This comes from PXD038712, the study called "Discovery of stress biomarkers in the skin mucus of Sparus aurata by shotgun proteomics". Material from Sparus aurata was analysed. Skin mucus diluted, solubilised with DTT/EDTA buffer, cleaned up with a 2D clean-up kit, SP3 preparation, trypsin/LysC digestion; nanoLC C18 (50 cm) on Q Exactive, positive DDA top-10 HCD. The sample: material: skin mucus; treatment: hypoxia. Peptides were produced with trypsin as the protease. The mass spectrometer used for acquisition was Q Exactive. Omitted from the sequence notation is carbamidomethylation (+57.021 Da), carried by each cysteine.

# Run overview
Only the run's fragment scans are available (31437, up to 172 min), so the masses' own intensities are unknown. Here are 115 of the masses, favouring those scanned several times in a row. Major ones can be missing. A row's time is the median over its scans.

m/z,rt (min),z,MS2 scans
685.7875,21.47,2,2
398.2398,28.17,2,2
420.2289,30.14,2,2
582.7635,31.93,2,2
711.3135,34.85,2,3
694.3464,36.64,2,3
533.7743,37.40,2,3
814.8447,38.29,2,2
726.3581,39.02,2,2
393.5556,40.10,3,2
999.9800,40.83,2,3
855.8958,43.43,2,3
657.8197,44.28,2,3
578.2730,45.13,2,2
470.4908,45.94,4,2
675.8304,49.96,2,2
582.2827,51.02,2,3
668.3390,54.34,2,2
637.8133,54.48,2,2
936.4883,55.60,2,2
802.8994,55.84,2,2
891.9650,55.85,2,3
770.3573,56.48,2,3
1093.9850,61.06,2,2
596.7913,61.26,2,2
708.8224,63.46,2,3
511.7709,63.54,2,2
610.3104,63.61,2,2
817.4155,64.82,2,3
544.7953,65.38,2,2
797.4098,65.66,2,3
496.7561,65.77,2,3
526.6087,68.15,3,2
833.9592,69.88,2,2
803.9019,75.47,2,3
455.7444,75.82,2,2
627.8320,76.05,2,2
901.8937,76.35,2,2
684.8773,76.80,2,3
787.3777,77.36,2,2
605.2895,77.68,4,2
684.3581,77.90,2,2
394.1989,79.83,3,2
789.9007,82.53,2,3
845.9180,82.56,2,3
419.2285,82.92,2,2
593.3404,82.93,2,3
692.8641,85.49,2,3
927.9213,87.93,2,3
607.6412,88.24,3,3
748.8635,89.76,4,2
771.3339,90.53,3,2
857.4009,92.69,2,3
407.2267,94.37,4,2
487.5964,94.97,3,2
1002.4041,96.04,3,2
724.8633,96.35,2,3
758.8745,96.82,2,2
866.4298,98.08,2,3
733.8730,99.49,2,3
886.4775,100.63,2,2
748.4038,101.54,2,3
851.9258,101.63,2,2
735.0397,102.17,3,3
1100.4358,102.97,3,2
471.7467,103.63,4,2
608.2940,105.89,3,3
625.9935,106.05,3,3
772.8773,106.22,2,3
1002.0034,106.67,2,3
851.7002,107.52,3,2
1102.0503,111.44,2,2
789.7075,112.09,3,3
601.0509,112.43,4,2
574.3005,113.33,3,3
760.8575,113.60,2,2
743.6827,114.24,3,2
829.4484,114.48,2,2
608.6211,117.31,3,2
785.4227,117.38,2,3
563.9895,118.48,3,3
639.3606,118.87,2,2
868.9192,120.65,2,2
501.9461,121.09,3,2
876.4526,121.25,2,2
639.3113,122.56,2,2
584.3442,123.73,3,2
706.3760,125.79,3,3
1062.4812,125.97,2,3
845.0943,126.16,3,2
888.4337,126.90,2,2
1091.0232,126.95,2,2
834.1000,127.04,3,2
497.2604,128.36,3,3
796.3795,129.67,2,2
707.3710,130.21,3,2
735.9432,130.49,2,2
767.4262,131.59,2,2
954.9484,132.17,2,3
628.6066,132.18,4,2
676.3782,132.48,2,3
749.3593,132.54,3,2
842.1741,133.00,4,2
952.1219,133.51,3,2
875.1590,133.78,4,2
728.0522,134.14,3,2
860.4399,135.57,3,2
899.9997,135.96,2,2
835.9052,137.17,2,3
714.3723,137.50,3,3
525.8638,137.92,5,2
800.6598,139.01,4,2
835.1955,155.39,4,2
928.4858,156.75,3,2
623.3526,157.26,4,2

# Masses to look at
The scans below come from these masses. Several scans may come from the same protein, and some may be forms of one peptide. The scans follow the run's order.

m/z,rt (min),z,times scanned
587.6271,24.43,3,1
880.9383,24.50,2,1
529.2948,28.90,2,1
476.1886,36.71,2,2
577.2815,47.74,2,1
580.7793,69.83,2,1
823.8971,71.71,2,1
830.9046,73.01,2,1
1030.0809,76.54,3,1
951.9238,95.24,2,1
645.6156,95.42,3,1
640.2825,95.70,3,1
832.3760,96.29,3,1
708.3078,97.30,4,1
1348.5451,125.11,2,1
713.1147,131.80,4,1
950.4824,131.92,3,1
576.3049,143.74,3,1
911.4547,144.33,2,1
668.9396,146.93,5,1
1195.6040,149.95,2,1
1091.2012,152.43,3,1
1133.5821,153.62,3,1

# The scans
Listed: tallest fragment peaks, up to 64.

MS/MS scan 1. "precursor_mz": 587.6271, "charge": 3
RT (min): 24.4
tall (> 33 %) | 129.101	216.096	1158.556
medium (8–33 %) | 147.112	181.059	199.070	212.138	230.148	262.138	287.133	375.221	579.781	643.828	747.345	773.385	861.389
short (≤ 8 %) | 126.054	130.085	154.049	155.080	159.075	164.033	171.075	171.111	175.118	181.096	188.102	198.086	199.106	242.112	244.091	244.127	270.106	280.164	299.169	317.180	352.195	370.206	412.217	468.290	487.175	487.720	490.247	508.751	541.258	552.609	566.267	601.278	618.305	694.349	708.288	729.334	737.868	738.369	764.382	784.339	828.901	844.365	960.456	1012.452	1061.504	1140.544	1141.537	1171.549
Assigned peaks:
mz,ion
129.101,y1-H2O
130.085,y1-NH3
147.112,y1
159.075,int AS
171.111,int PT-CO
181.096,int PT-H2O
188.102,a2
198.086,b2-H2O
199.070,b2-NH3
199.106,int PT
212.138,int TK-H2O
216.096,b2
230.148,int TK
244.091,int NE
244.127,y2-H2O
262.138,y2
270.106,b3-NH3
287.133,b3
299.169,int STK-H2O
317.180,int STK
375.221,y3
412.217,int PTVN
487.175,int NEQD
490.247,y4
541.258,int PTVNE
579.781,y10++
601.278,y5-NH3
618.305,y5
643.828,y11++
694.349,y12++
729.334,y6-H2O
737.868,y13++
738.369,y13++ M+1
747.345,y6
764.382,y14-H2O++
773.385,y14++
828.901,y15-NH3++
844.365,y7-NH3
861.389,y7
960.456,y8
1061.504,y9
1140.544,y10-H2O
1141.537,y10-NH3
1158.556,y10
Candidate peptides:
- SQASTKPTVNEQDLDK: 99%
From: vesicle-fusing ATPase (VPS4B, A0A671YY05)

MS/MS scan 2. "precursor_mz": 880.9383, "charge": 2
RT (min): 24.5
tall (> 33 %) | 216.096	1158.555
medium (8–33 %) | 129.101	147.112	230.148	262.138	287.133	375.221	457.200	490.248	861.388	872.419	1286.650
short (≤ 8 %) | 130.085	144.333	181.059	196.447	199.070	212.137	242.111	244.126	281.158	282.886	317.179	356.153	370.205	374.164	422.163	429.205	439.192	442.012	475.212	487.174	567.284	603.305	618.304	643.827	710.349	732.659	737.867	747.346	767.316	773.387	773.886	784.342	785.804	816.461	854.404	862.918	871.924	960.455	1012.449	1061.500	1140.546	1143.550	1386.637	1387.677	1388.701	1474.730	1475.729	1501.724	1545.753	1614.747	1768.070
Same neutral mass as scan 1, at another charge and at about the same time. The peaks in common include scan 1's y6, y7, y8, y9, y10, y11++, y13++ and y14++.
Assigned peaks:
mz,ion
129.101,y1-H2O
130.085,y1-NH3
147.112,y1
199.070,b2-NH3
212.137,int TK-H2O
216.096,b2
230.148,int TK
244.126,y2-H2O
262.138,y2
287.133,b3
317.179,int STK
356.153,b4-H2O
374.164,b4
375.221,y3
457.200,b5-H2O
475.212,b5
487.174,int NEQD
490.248,y4
603.305,b6
618.304,y5
643.827,y11++
737.867,y13++
747.346,y6
773.387,y14++
773.886,y14++ M+1
861.388,y7
871.924,parent-H2O++
872.419,parent-NH3++
960.455,y8
1061.500,y9
1140.546,y10-H2O
1143.550,b11
1158.555,y10
1286.650,y11
1386.637,b13
1474.730,y13
1475.729,y13 M+1
1545.753,y14
1614.747,b15
Candidate peptides:
- SQASTKPTVNEQDLDK: 99%
From: vesicle-fusing ATPase (VPS4B, A0A671YY05)

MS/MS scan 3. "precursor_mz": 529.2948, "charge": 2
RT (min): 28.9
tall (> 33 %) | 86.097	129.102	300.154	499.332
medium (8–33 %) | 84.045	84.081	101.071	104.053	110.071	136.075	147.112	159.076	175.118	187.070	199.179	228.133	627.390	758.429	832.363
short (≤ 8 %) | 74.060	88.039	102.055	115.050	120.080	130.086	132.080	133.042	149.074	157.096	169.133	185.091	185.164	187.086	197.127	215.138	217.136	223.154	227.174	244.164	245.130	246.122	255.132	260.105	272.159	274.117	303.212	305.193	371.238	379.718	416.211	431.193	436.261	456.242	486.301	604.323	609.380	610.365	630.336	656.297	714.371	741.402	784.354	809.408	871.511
Assigned peaks:
mz,ion
84.045,imm. Q-NH3
84.081,imm. K-NH3
86.097,imm. L/I
88.039,a1
101.071,imm. Q
104.053,imm. M
129.102,y1-H2O
130.086,y1-NH3
147.112,y1
159.076,a2
169.133,int PV-CO
187.070,b2
197.127,int PV
217.136,int LM-CO
245.130,int LM
260.105,int MQ
272.159,a3
300.154,b3
303.212,y2
379.718,y6++
431.193,b4
436.261,y7++
456.242,b8++
499.332,y4
610.365,y5-NH3
627.390,y5
656.297,b6
741.402,y6-NH3
758.429,y6
871.511,y7
Candidate peptides:
- DALMQPVRK: 99%
From: vesicle-fusing ATPase (VPS4B, A0A671YY05)

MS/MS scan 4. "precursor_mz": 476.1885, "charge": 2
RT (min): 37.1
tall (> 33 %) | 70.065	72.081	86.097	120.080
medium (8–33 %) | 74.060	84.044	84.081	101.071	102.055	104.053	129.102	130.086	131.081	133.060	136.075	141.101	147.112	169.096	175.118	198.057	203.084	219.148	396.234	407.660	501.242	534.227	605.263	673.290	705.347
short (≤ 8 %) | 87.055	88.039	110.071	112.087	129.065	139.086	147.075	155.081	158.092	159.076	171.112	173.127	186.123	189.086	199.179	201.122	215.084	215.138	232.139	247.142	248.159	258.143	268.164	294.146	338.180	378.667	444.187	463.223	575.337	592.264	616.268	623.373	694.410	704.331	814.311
Assigned peaks:
mz,ion
88.039,imm. D
104.053,imm. M
112.087,imm. R-NH3
136.075,imm. Y
158.092,y1-NH3
175.118,y1
215.084,b2-CH4SO
338.180,y2
444.187,parent-CH4SO++
501.242,y3
616.268,y4
673.290,y5
Candidate peptides:
- M[Oxidation]MGDYYR: 65%
- MM[Oxidation]GDYYR: 25%
From: 14-3-3 domain-containing protein (ywhaz, A0A671TNW1)

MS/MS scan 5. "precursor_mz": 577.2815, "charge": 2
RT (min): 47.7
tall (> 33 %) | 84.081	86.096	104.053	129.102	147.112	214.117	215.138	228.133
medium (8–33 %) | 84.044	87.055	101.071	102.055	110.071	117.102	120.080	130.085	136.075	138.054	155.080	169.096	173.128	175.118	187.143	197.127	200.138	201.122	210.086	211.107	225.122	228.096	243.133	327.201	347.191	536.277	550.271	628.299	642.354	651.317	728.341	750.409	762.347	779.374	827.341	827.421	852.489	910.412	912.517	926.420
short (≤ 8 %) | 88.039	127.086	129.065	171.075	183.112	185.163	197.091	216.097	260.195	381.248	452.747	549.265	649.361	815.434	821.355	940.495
Assigned peaks:
mz,ion
84.044,imm. E-H2O
84.081,imm. K-NH3
88.039,imm. D
101.071,imm. Q
102.055,imm. E
104.053,imm. M
129.102,y1-H2O
130.085,y1-NH3
136.075,imm. Y
147.112,y1
200.138,a2
211.107,b2-NH3
228.133,b2
327.201,b3
347.191,y3
549.265,y5
926.420,y8
Candidate peptides:
- VQVYDAMAEK: 99%
From: Nuclear autoantigenic sperm protein (NASP, A0A671UQ78)

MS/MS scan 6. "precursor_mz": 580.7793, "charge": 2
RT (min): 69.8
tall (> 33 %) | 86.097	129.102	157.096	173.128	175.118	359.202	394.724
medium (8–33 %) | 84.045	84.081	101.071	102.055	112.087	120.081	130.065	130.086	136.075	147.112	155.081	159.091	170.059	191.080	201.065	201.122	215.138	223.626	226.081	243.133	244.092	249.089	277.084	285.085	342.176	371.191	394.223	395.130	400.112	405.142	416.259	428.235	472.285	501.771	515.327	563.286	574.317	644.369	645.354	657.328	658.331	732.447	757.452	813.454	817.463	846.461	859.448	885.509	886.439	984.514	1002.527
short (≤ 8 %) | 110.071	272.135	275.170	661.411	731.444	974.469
Assigned peaks:
mz,ion
84.045,imm. E-H2O
84.081,imm. K-NH3
86.097,imm. L/I
102.055,imm. E
129.102,y1-H2O
130.086,y1-NH3
147.112,y1
159.091,imm. W
201.122,y2-NH3
275.170,y3
371.191,int AGLE
574.317,y6
645.354,y7
859.448,y9
974.469,y10
Candidate peptides:
- WDDVAGLEGAK: 90%
From: vesicle-fusing ATPase (VPS4B, A0A671YY05) (or a close relative)
Probable second peptide in the scan: M[Oxidation]EQLEVQLR [z=2] - y1 175.118, b2 277.084, b3 405.142, y3 416.259, y4 515.327, y5 644.369, y6 757.452, y7 885.509

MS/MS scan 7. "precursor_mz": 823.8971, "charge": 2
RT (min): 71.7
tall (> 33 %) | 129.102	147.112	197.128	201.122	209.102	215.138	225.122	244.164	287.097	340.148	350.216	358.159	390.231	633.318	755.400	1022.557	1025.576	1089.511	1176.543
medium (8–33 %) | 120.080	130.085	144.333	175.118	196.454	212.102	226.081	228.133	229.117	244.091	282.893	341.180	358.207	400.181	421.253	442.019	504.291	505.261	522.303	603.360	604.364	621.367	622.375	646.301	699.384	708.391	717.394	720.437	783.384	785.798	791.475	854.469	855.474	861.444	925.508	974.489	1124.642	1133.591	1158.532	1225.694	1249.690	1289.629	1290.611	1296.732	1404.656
Assigned peaks:
mz,ion
129.102,y1-H2O
130.085,y1-NH3
147.112,y1
215.138,a2
225.122,b2-H2O
340.148,b3-H2O
358.159,b3
390.231,y4
505.261,y5
633.318,y6
974.489,y9
1089.511,y10
1158.532,y11-H2O
1176.543,y11
1289.629,y12
1404.656,y13
Candidate peptides:
- ELDLSDNNLQDSGVK: 85%
- ELDLSNNDLQDSGVK: 15%
From: NACHT domain-containing protein (A0A671VAD0)

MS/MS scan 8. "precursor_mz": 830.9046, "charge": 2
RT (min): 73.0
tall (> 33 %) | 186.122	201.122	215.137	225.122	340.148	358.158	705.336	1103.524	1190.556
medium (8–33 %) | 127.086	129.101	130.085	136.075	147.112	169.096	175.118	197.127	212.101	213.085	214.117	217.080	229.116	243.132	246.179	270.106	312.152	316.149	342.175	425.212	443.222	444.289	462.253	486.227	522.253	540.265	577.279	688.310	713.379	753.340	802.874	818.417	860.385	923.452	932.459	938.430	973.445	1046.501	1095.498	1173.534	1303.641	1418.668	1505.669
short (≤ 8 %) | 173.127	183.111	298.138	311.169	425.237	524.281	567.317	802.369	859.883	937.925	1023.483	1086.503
Assigned peaks:
mz,ion
129.101,y1-H2O
130.085,y1-NH3
147.112,y1
173.127,int LS-CO
183.111,int LS-H2O
201.122,int LS
215.137,a2
225.122,b2-H2O
229.116,int LD
243.132,b2
246.179,y2
298.138,int DLS-H2O
316.149,int DLS
340.148,b3-H2O
358.158,b3
540.265,b5-H2O
1086.503,y10-NH3
1103.524,y10
1173.534,y11-NH3
1190.556,y11
1303.641,y12
1418.668,y13
Candidate peptides:
- ELDLSNNDLQDSAVK: 75%
- ELDLSNNELQDSGVK: 15%

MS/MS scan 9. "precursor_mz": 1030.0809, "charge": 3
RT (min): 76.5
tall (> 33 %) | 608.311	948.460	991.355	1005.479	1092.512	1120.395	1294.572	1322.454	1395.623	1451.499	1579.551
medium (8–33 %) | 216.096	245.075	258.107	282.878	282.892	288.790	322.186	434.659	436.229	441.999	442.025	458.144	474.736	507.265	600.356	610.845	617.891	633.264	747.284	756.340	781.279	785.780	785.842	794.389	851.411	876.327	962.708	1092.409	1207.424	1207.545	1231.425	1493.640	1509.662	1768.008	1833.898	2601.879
Assigned peaks:
mz,ion
216.096,int NT
245.075,int DE
258.107,int EQ
322.186,y2
436.229,y3
474.736,y8++
507.265,y4
608.311,y5
747.284,b7
781.279,b14-H2O++
794.389,y6
851.411,y7
876.327,b8
948.460,y8
991.355,b9
1005.479,y9
1092.512,y10
1120.395,b10
1207.424,b11
1207.545,y11
1294.572,y12
1322.454,b12
1395.623,y13
1451.499,b13
1509.662,y14
1579.551,b14
Candidate peptides:
- DRGSESDEDESDEQNTSDSGPGWTANFR: 99%
From: Protein phosphatase 6, regulatory subunit 2a (PPP6R2, A0A671Y9Z8)

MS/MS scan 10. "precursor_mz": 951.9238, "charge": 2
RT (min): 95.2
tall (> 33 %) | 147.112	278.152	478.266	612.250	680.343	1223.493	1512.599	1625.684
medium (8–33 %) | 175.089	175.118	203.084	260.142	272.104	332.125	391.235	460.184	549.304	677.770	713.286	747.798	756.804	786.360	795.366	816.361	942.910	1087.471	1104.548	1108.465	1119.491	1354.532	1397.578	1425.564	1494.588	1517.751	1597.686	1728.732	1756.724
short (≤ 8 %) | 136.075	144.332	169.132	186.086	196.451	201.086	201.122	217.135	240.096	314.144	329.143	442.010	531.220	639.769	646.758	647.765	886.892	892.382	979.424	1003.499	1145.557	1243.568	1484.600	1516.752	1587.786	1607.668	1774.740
Assigned peaks:
mz,ion
136.075,imm. Y
147.112,y1
175.089,a2
201.086,int AE
201.122,int SL
203.084,b2
260.142,y2-H2O
278.152,y2
329.143,int AEQ
332.125,b3
391.235,y3
460.184,b4
478.266,y4
531.220,b5
549.304,y5
612.250,b10++
677.770,b11++
680.343,y6
713.286,b12++
747.798,b13-H2O++
756.804,b13++
786.360,y13++
795.366,y7
816.361,b7
942.910,parent-H2O++
979.424,b8
1087.471,y9
1108.465,b9
1223.493,b10
1243.568,y10
1354.532,b11
1397.578,a12
1425.564,b12
1484.600,a13
1494.588,b13-H2O
1512.599,b13
1597.686,a14
1607.668,b14-H2O
1625.684,b14
1728.732,a15
1756.724,b15
Candidate peptides:
- MAEQAERYEDMASLMK: 99%
From: 14-3-3 domain-containing protein (ywhaz, A0A671TNW1)

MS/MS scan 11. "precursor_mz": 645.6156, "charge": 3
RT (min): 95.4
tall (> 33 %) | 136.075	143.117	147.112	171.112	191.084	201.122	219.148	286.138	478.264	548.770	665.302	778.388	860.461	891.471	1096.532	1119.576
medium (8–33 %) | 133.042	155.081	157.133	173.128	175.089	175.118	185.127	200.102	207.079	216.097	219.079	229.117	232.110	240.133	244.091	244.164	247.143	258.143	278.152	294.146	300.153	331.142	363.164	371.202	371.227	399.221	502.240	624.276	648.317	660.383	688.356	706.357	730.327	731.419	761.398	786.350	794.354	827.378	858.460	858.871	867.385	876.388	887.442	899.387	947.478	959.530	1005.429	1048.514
Relative to scan 10, the neutral mass is about 31.99 Da heavier. The peaks in common include scan 10's y1, y2 and y4.
Assigned peaks:
mz,ion
136.075,imm. Y
147.112,y1
155.081,b2-CH4SO
191.084,a2
219.079,b2
278.152,y2
478.264,y4
624.276,parent-CH4SO+++
730.327,y12++
794.354,y13++
858.871,y14++
Candidate peptides:
- M[Oxidation]AEQAERYEDM[Oxidation]ASLMK: 85%
From: 14-3-3 domain-containing protein (ywhaz, A0A671TNW1)

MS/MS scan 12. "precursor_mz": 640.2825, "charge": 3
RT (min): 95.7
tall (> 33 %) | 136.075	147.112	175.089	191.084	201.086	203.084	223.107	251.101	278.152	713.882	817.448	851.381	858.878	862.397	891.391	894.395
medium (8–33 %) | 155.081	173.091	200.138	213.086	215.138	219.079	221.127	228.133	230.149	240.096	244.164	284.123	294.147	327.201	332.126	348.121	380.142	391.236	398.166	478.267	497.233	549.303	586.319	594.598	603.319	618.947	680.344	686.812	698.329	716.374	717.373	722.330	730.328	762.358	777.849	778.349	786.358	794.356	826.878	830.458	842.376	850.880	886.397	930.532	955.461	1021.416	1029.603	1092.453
Against scan 11, this peptide measures about 16.00 Da lighter. Shared peaks include that scan's b2, y1, y2 and y4. Moved by the same mass, divided by the ion's charge: that scan's y12++ to 722.330, y13++ to 786.358, y14++ to 850.880.
Assigned peaks:
mz,ion
136.075,imm. Y
147.112,y1
155.081,b2-CH4SO
191.084,a2
219.079,b2
278.152,y2
284.123,b3-CH4SO
348.121,b3
391.236,y3
478.267,y4
549.303,y5
618.947,parent-CH4SO+++
680.344,y6
686.812,y11++
722.330,y12++
777.849,y13-NH3++
778.349,y7-NH3
786.358,y13++
850.880,y14++
851.381,y14++ M+1
886.397,y15++
Candidate peptides:
- M[Oxidation]AEQAERYEDMASLMK: 95%
From: 14-3-3 domain-containing protein (ywhaz, A0A671TNW1)

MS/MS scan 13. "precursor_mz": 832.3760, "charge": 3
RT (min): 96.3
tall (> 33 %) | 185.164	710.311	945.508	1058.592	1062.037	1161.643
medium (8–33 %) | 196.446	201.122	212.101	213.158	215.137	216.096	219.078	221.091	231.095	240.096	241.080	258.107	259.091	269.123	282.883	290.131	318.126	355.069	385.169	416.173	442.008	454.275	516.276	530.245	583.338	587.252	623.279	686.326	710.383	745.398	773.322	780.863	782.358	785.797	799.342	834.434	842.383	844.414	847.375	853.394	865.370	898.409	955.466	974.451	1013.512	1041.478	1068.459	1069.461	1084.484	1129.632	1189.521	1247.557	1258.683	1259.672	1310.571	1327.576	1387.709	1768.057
Assigned peaks:
mz,ion
269.123,b3-H2O
416.173,b4
454.275,y4
745.398,y6
945.508,y8
974.451,y17-NH3++
1058.592,y9
1129.632,y10
1258.683,y11
1387.709,y12
Candidate peptides:
- ASQEDQDGNYEEAILSYQHAVK: 90%
From: vesicle-fusing ATPase (VPS4B, A0A671YY05)

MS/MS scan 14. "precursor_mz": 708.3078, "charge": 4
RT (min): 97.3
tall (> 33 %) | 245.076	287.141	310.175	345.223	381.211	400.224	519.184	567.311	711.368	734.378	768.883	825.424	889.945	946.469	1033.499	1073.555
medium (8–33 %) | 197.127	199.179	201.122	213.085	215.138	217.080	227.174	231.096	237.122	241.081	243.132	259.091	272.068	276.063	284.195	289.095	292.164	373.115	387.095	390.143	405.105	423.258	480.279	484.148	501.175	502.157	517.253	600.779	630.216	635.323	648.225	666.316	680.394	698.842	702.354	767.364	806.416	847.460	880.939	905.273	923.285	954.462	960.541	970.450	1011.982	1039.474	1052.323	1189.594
Assigned peaks:
mz,ion
199.179,int LL-CO
201.122,int LS
213.085,int TE-H2O
215.138,int EL-CO
217.080,int DE-CO
227.174,int LL
231.096,int TE
241.081,int EE-H2O
243.132,int EL
245.076,int DE
259.091,int EE
272.068,b2-NH3
276.063,int CD
289.095,b2
292.164,y2-H2O
310.175,y2
373.115,b3-NH3
381.211,y3
387.095,int ECD-H2O
390.143,b3
405.105,int ECD
480.279,y4
501.175,b4-H2O
502.157,b4-NH3
519.184,b4
567.311,y5
630.216,b5-H2O
648.225,b5
680.394,y6
711.368,y12++
768.883,y13++
825.424,y14++
880.939,y15-H2O++
889.945,y15++
905.273,b7-H2O
923.285,b7
954.462,y16++
1011.982,y17++
1052.323,b8
Candidate peptides:
- QCTEECDEELDNEDRNLLSVAYK: 99%
From: 14-3-3 domain-containing protein (ywhaz, A0A671TNW1)

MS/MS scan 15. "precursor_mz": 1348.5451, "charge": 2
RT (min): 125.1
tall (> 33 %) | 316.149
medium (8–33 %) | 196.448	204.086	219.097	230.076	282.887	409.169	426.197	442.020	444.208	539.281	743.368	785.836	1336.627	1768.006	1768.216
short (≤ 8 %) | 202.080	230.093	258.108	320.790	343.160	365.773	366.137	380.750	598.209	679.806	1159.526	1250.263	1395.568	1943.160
Assigned peaks:
mz,ion
202.080,a2
219.097,y2
230.076,b2
258.108,int EQ
316.149,y3
343.160,b3
426.197,b4-H2O
444.208,b4
539.281,b5-H2O
743.368,b6
Candidate peptides:
- DNLTLWTSDSCQADGEDSEQQPAE: 90%
From: 14-3-3 domain-containing protein (ywhaz, A0A671TNW1)

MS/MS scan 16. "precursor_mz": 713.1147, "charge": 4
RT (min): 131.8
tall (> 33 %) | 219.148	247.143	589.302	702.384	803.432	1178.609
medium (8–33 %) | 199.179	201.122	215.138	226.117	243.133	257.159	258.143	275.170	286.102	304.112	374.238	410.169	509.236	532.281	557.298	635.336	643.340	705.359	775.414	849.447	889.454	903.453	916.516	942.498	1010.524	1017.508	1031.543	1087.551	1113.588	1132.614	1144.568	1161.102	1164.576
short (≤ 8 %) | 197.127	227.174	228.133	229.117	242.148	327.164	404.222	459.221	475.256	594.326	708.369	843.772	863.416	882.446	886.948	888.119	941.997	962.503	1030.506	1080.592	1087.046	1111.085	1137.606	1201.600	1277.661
Assigned peaks:
mz,ion
257.159,y2-H2O
258.143,y2-NH3
275.170,y2
286.102,b3-H2O
304.112,b3
374.238,y3
775.414,y6
889.454,y7
941.997,y16++
942.498,y16++ M+1
1010.524,y17++
1017.508,y8
1161.102,y20++
1164.576,y9
1277.661,y10
Candidate peptides:
- TSDPQTSIHNALVAHLFQNCQLVQK: 99%
From: Protein phosphatase 6, regulatory subunit 2a (PPP6R2, A0A671Y9Z8)
Probable second peptide in the scan: VFFDITIGGAATGR [z=2] - b2 247.143, y4 404.222, y5 475.256, b4 509.236, y6 532.281, y7 589.302, y8 702.384, y9 803.432, y10 916.516, y11 1031.543, y12 1178.609

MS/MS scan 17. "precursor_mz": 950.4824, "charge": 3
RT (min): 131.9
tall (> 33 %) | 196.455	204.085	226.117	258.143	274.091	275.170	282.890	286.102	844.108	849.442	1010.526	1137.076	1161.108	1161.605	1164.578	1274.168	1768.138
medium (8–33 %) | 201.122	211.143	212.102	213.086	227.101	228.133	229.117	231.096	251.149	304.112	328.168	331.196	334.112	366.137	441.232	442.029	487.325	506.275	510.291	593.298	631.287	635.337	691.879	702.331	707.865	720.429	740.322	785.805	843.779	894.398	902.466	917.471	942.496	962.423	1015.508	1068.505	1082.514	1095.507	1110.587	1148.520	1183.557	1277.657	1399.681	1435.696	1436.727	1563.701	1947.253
The same neutral mass as scan 16, at another charge and at about the same time. The peaks in common include scan 16's b3, y2, y9, y10, y17++ and y20++.
Assigned peaks:
mz,ion
258.143,y2-NH3
275.170,y2
286.102,b3-H2O
304.112,b3
487.325,y4
707.865,y11++
849.442,y22+++
1010.526,y17++
1110.587,y19++
1161.108,y20++
1161.605,y20++ M+1
1164.578,y9
1277.657,y10
1435.696,b14
Candidate peptides:
- TSDPQTSIHNALVAHLFQNCQLVQK: 90%
From: Protein phosphatase 6, regulatory subunit 2a (PPP6R2, A0A671Y9Z8)

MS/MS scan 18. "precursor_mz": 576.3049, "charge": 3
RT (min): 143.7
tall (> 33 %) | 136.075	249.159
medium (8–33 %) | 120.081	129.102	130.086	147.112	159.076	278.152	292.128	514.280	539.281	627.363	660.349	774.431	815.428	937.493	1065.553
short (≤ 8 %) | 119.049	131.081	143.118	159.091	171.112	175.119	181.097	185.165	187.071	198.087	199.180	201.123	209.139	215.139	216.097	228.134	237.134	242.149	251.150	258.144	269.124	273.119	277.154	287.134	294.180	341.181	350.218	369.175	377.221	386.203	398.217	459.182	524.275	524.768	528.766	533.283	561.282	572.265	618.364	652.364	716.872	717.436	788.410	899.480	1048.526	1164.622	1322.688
Assigned peaks:
mz,ion
120.081,imm. F
129.102,y1-H2O
130.086,y1-NH3
131.081,int SA-CO
136.075,imm. Y
143.118,int AV-CO
147.112,y1
159.076,int SA
171.112,int AV
198.087,int QS-H2O
209.139,int HV-CO
216.097,int QS
228.134,int VQ
237.134,int HV
249.159,a2
251.150,int LH
258.144,int SAV
269.124,int QSA-H2O
277.154,b2
278.152,y2
287.134,int QSA
292.128,int YQ
350.218,int LHV
377.221,y3
386.203,int QSAV
398.217,int FLH
514.280,y4
524.768,y8-NH3++
533.283,y8++
561.282,int YFLH
627.363,y5
774.431,y6
937.493,y7
1048.526,y8-NH3
1065.553,y8
1164.622,y9
1322.688,y11
Candidate peptides:
- LYQSAVQYFLHVMK: 99%
From: vesicle-fusing ATPase (VPS4B, A0A671YY05)

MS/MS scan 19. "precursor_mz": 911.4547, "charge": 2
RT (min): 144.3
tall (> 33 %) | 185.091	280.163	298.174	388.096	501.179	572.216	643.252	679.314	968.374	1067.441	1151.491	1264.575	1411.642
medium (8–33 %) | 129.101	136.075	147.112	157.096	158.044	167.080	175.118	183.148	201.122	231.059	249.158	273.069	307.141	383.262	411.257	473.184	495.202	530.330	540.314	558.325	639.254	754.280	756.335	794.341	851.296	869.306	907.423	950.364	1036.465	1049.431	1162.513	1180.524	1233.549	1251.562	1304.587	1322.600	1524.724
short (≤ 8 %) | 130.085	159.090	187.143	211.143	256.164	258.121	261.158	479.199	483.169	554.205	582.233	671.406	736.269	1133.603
Assigned peaks:
mz,ion
157.096,a2
167.080,b2-H2O
175.118,y1
185.091,b2
280.163,b3-H2O
298.174,b3
383.262,a4
411.257,b4
473.184,int DEID
479.199,y4
530.330,a5
540.314,b5-H2O
558.325,b5
671.406,b6
679.314,y6
794.341,y7
907.423,y8
1036.465,y9
1151.491,y10
1264.575,y11
1411.642,y12
1524.724,y13
Candidate peptides:
- PSIIFIDEIDSLCGSR: 99%
From: vesicle-fusing ATPase (VPS4B, A0A671YY05)

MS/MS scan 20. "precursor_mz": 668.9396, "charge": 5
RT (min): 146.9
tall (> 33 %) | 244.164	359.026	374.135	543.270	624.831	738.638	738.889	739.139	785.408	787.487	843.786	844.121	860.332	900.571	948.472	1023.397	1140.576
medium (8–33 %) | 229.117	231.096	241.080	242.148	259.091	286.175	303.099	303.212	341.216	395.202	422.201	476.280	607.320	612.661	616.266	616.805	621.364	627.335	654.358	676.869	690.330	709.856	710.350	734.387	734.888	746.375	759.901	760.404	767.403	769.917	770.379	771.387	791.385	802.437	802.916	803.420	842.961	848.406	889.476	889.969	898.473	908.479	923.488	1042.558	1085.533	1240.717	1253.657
Assigned peaks:
mz,ion
231.096,a2
241.080,b2-H2O
242.148,int GLA
244.164,y2
259.091,b2
543.270,y9++
616.805,y10++
709.856,y12++
767.403,y7-H2O
785.408,y7
791.385,y13++
843.786,y22+++
844.121,y22+++ M+1
848.406,y14++
889.476,y23+++
948.472,y8
1085.533,y9
Candidate peptides:
- EEMPSTHPIRLGLALNYSVFHYEIANNPK: 90%
From: 14-3-3 domain-containing protein (ywhaz, A0A671TNW1)

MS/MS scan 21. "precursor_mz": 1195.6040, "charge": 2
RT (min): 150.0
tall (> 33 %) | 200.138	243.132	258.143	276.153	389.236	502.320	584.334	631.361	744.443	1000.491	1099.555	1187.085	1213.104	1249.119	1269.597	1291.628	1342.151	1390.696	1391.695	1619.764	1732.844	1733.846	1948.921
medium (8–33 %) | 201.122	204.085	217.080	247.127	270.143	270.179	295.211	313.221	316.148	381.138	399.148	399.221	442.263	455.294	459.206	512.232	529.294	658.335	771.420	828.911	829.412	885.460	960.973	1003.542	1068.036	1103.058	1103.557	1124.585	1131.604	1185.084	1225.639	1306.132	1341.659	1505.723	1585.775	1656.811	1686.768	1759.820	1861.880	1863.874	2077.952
Assigned peaks:
mz,ion
200.138,b2
217.080,int ES
243.132,int IE
258.143,y2-H2O
276.153,y2
295.211,b3-H2O
313.221,b3
389.236,y3
442.263,b4
459.206,int IESE
502.320,y4
529.294,b5
631.361,y5
658.335,b6
744.443,y6
771.420,b7
885.460,b8
1000.491,b9
1003.542,y8
1099.555,b10
1131.604,y9
1187.085,parent-NH3++
1291.628,y10
1390.696,y11
1391.695,y11 M+1
1505.723,y12
1619.764,y13
1732.844,y14
1733.846,y14 M+1
1759.820,b15
1861.880,y15
1948.921,y16
2077.952,y17
Candidate peptides:
- AKIESELNDVCQCVLELLEK: 99%
From: 14-3-3 domain-containing protein (ywhaz, A0A671TNW1)

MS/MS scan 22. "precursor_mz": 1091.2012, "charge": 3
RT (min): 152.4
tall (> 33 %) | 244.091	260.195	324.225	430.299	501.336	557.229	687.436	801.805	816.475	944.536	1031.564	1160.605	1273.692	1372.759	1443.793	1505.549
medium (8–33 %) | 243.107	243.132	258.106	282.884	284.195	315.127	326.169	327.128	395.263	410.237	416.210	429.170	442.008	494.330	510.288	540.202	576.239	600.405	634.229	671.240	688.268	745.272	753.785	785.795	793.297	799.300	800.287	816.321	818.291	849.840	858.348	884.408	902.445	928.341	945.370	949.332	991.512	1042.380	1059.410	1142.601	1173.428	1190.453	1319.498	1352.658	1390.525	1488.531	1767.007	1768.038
Assigned peaks:
mz,ion
243.107,int NQ
243.132,int LE
244.091,b2
258.106,int QE
260.195,y2
284.195,int LAV
315.127,b3
324.225,int PLL
326.169,int DPL
395.263,int PLLA
429.170,b4
430.299,y4
494.330,int PLLAV
501.336,y5
540.202,b5-NH3
557.229,b5
600.405,y6
671.240,b6-NH3
687.436,y7
688.268,b6
799.300,b7-NH3
816.321,b7
816.475,y8
928.341,b8-NH3
944.536,y9
945.370,b8
1031.564,y10
1042.380,b9-NH3
1059.410,b9
1142.601,y11-H2O
1160.605,y11
1173.428,b10-NH3
1190.453,b10
1273.692,y12
1319.498,b11
1372.759,y13
1390.525,b12
1443.793,y14
1488.531,b13-NH3
1505.549,b13
1767.007,y17
Candidate peptides:
- DQANQMQENMEADPLLAVLESQESVAGLLK: 99%
From: Protein phosphatase 6, regulatory subunit 2a (PPP6R2, A0A671Y9Z8)

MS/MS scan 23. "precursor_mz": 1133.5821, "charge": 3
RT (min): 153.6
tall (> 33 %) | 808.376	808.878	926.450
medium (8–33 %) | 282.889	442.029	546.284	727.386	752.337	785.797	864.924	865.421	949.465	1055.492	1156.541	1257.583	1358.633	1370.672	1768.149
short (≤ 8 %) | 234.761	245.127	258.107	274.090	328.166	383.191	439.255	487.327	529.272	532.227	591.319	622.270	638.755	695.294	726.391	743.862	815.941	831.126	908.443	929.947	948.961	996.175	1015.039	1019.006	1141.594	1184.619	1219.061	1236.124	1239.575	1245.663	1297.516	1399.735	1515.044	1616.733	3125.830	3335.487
Assigned peaks:
mz,ion
258.107,int QE
487.327,b4
546.284,y4
743.862,b12++
808.376,b13++
808.878,b13++ M+1
864.924,b14++
865.421,b14++ M+1
908.443,y8-H2O
926.450,y8
948.961,b16-H2O++
949.465,b16-NH3++
1055.492,y9
1156.541,y10
1239.575,y11-H2O
1257.583,y11
1358.633,b11
1370.672,y12
Candidate peptides:
- LLLFLSQDHCMQELVSLITTEPPADLEER as its M+1 isotope: 90%
From: Protein phosphatase 6, regulatory subunit 2a (PPP6R2, A0A671Y9Z8)

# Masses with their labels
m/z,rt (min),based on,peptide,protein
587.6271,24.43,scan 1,SQASTKPTVNEQDLDK,VPS4B
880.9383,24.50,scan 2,SQASTKPTVNEQDLDK,VPS4B
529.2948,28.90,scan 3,DALMQPVRK,VPS4B
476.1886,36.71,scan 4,M[Oxidation]MGDYYR (site uncertain),ywhaz
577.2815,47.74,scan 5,VQVYDAMAEK,NASP
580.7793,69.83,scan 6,WDDVAGLEGAK,VPS4B (or a close relative)
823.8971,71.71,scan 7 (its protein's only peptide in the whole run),ELDLSDNNLQDSGVK,NACHT domain-containing protein (A0A671VAD0) (rests on one peptide)
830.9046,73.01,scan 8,ELDLSNNDLQDSAVK (uncertain),-
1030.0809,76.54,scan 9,DRGSESDEDESDEQNTSDSGPGWTANFR,PPP6R2
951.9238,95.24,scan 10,MAEQAERYEDMASLMK,ywhaz
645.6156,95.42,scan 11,M[Oxidation]AEQAERYEDM[Oxidation]ASLMK,ywhaz
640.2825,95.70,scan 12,M[Oxidation]AEQAERYEDMASLMK,ywhaz
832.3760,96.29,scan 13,ASQEDQDGNYEEAILSYQHAVK,VPS4B
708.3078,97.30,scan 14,QCTEECDEELDNEDRNLLSVAYK,ywhaz
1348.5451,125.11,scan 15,DNLTLWTSDSCQADGEDSEQQPAE,ywhaz
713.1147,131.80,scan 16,TSDPQTSIHNALVAHLFQNCQLVQK,PPP6R2
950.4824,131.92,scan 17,TSDPQTSIHNALVAHLFQNCQLVQK,PPP6R2
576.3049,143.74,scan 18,LYQSAVQYFLHVMK,VPS4B
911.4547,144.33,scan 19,PSIIFIDEIDSLCGSR,VPS4B
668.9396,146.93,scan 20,EEMPSTHPIRLGLALNYSVFHYEIANNPK,ywhaz
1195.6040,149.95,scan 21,AKIESELNDVCQCVLELLEK,ywhaz
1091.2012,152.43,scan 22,DQANQMQENMEADPLLAVLESQESVAGLLK,PPP6R2
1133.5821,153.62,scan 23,LLLFLSQDHCMQELVSLITTEPPADLEER as its M+1 isotope,PPP6R2

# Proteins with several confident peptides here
- Scans 1, 2, 3, 6, 13, 18 and 19: 6 peptides of vesicle-fusing ATPase (VPS4B, A0A671YY05). These scans cover residues 21-42, 119-132, 214-224, 309-324, 428-436 and 498-513 of its 525 residues. 1 of the peptides could also come from a close relative.
- Scans 4, 10, 11, 12, 14, 15, 20 and 21: 6 peptides of 14-3-3 domain-containing protein (ywhaz, A0A671TNW1). These scans cover residues 13-51, 85-104, 122-128, 159-187 and 224-247 of its 247 residues.
- Scans 9, 16, 17, 22 and 23: 4 peptides of Protein phosphatase 6, regulatory subunit 2a (PPP6R2, A0A671Y9Z8). These scans cover residues 44-72, 224-253, 436-460 and 684-711 of its 893 residues.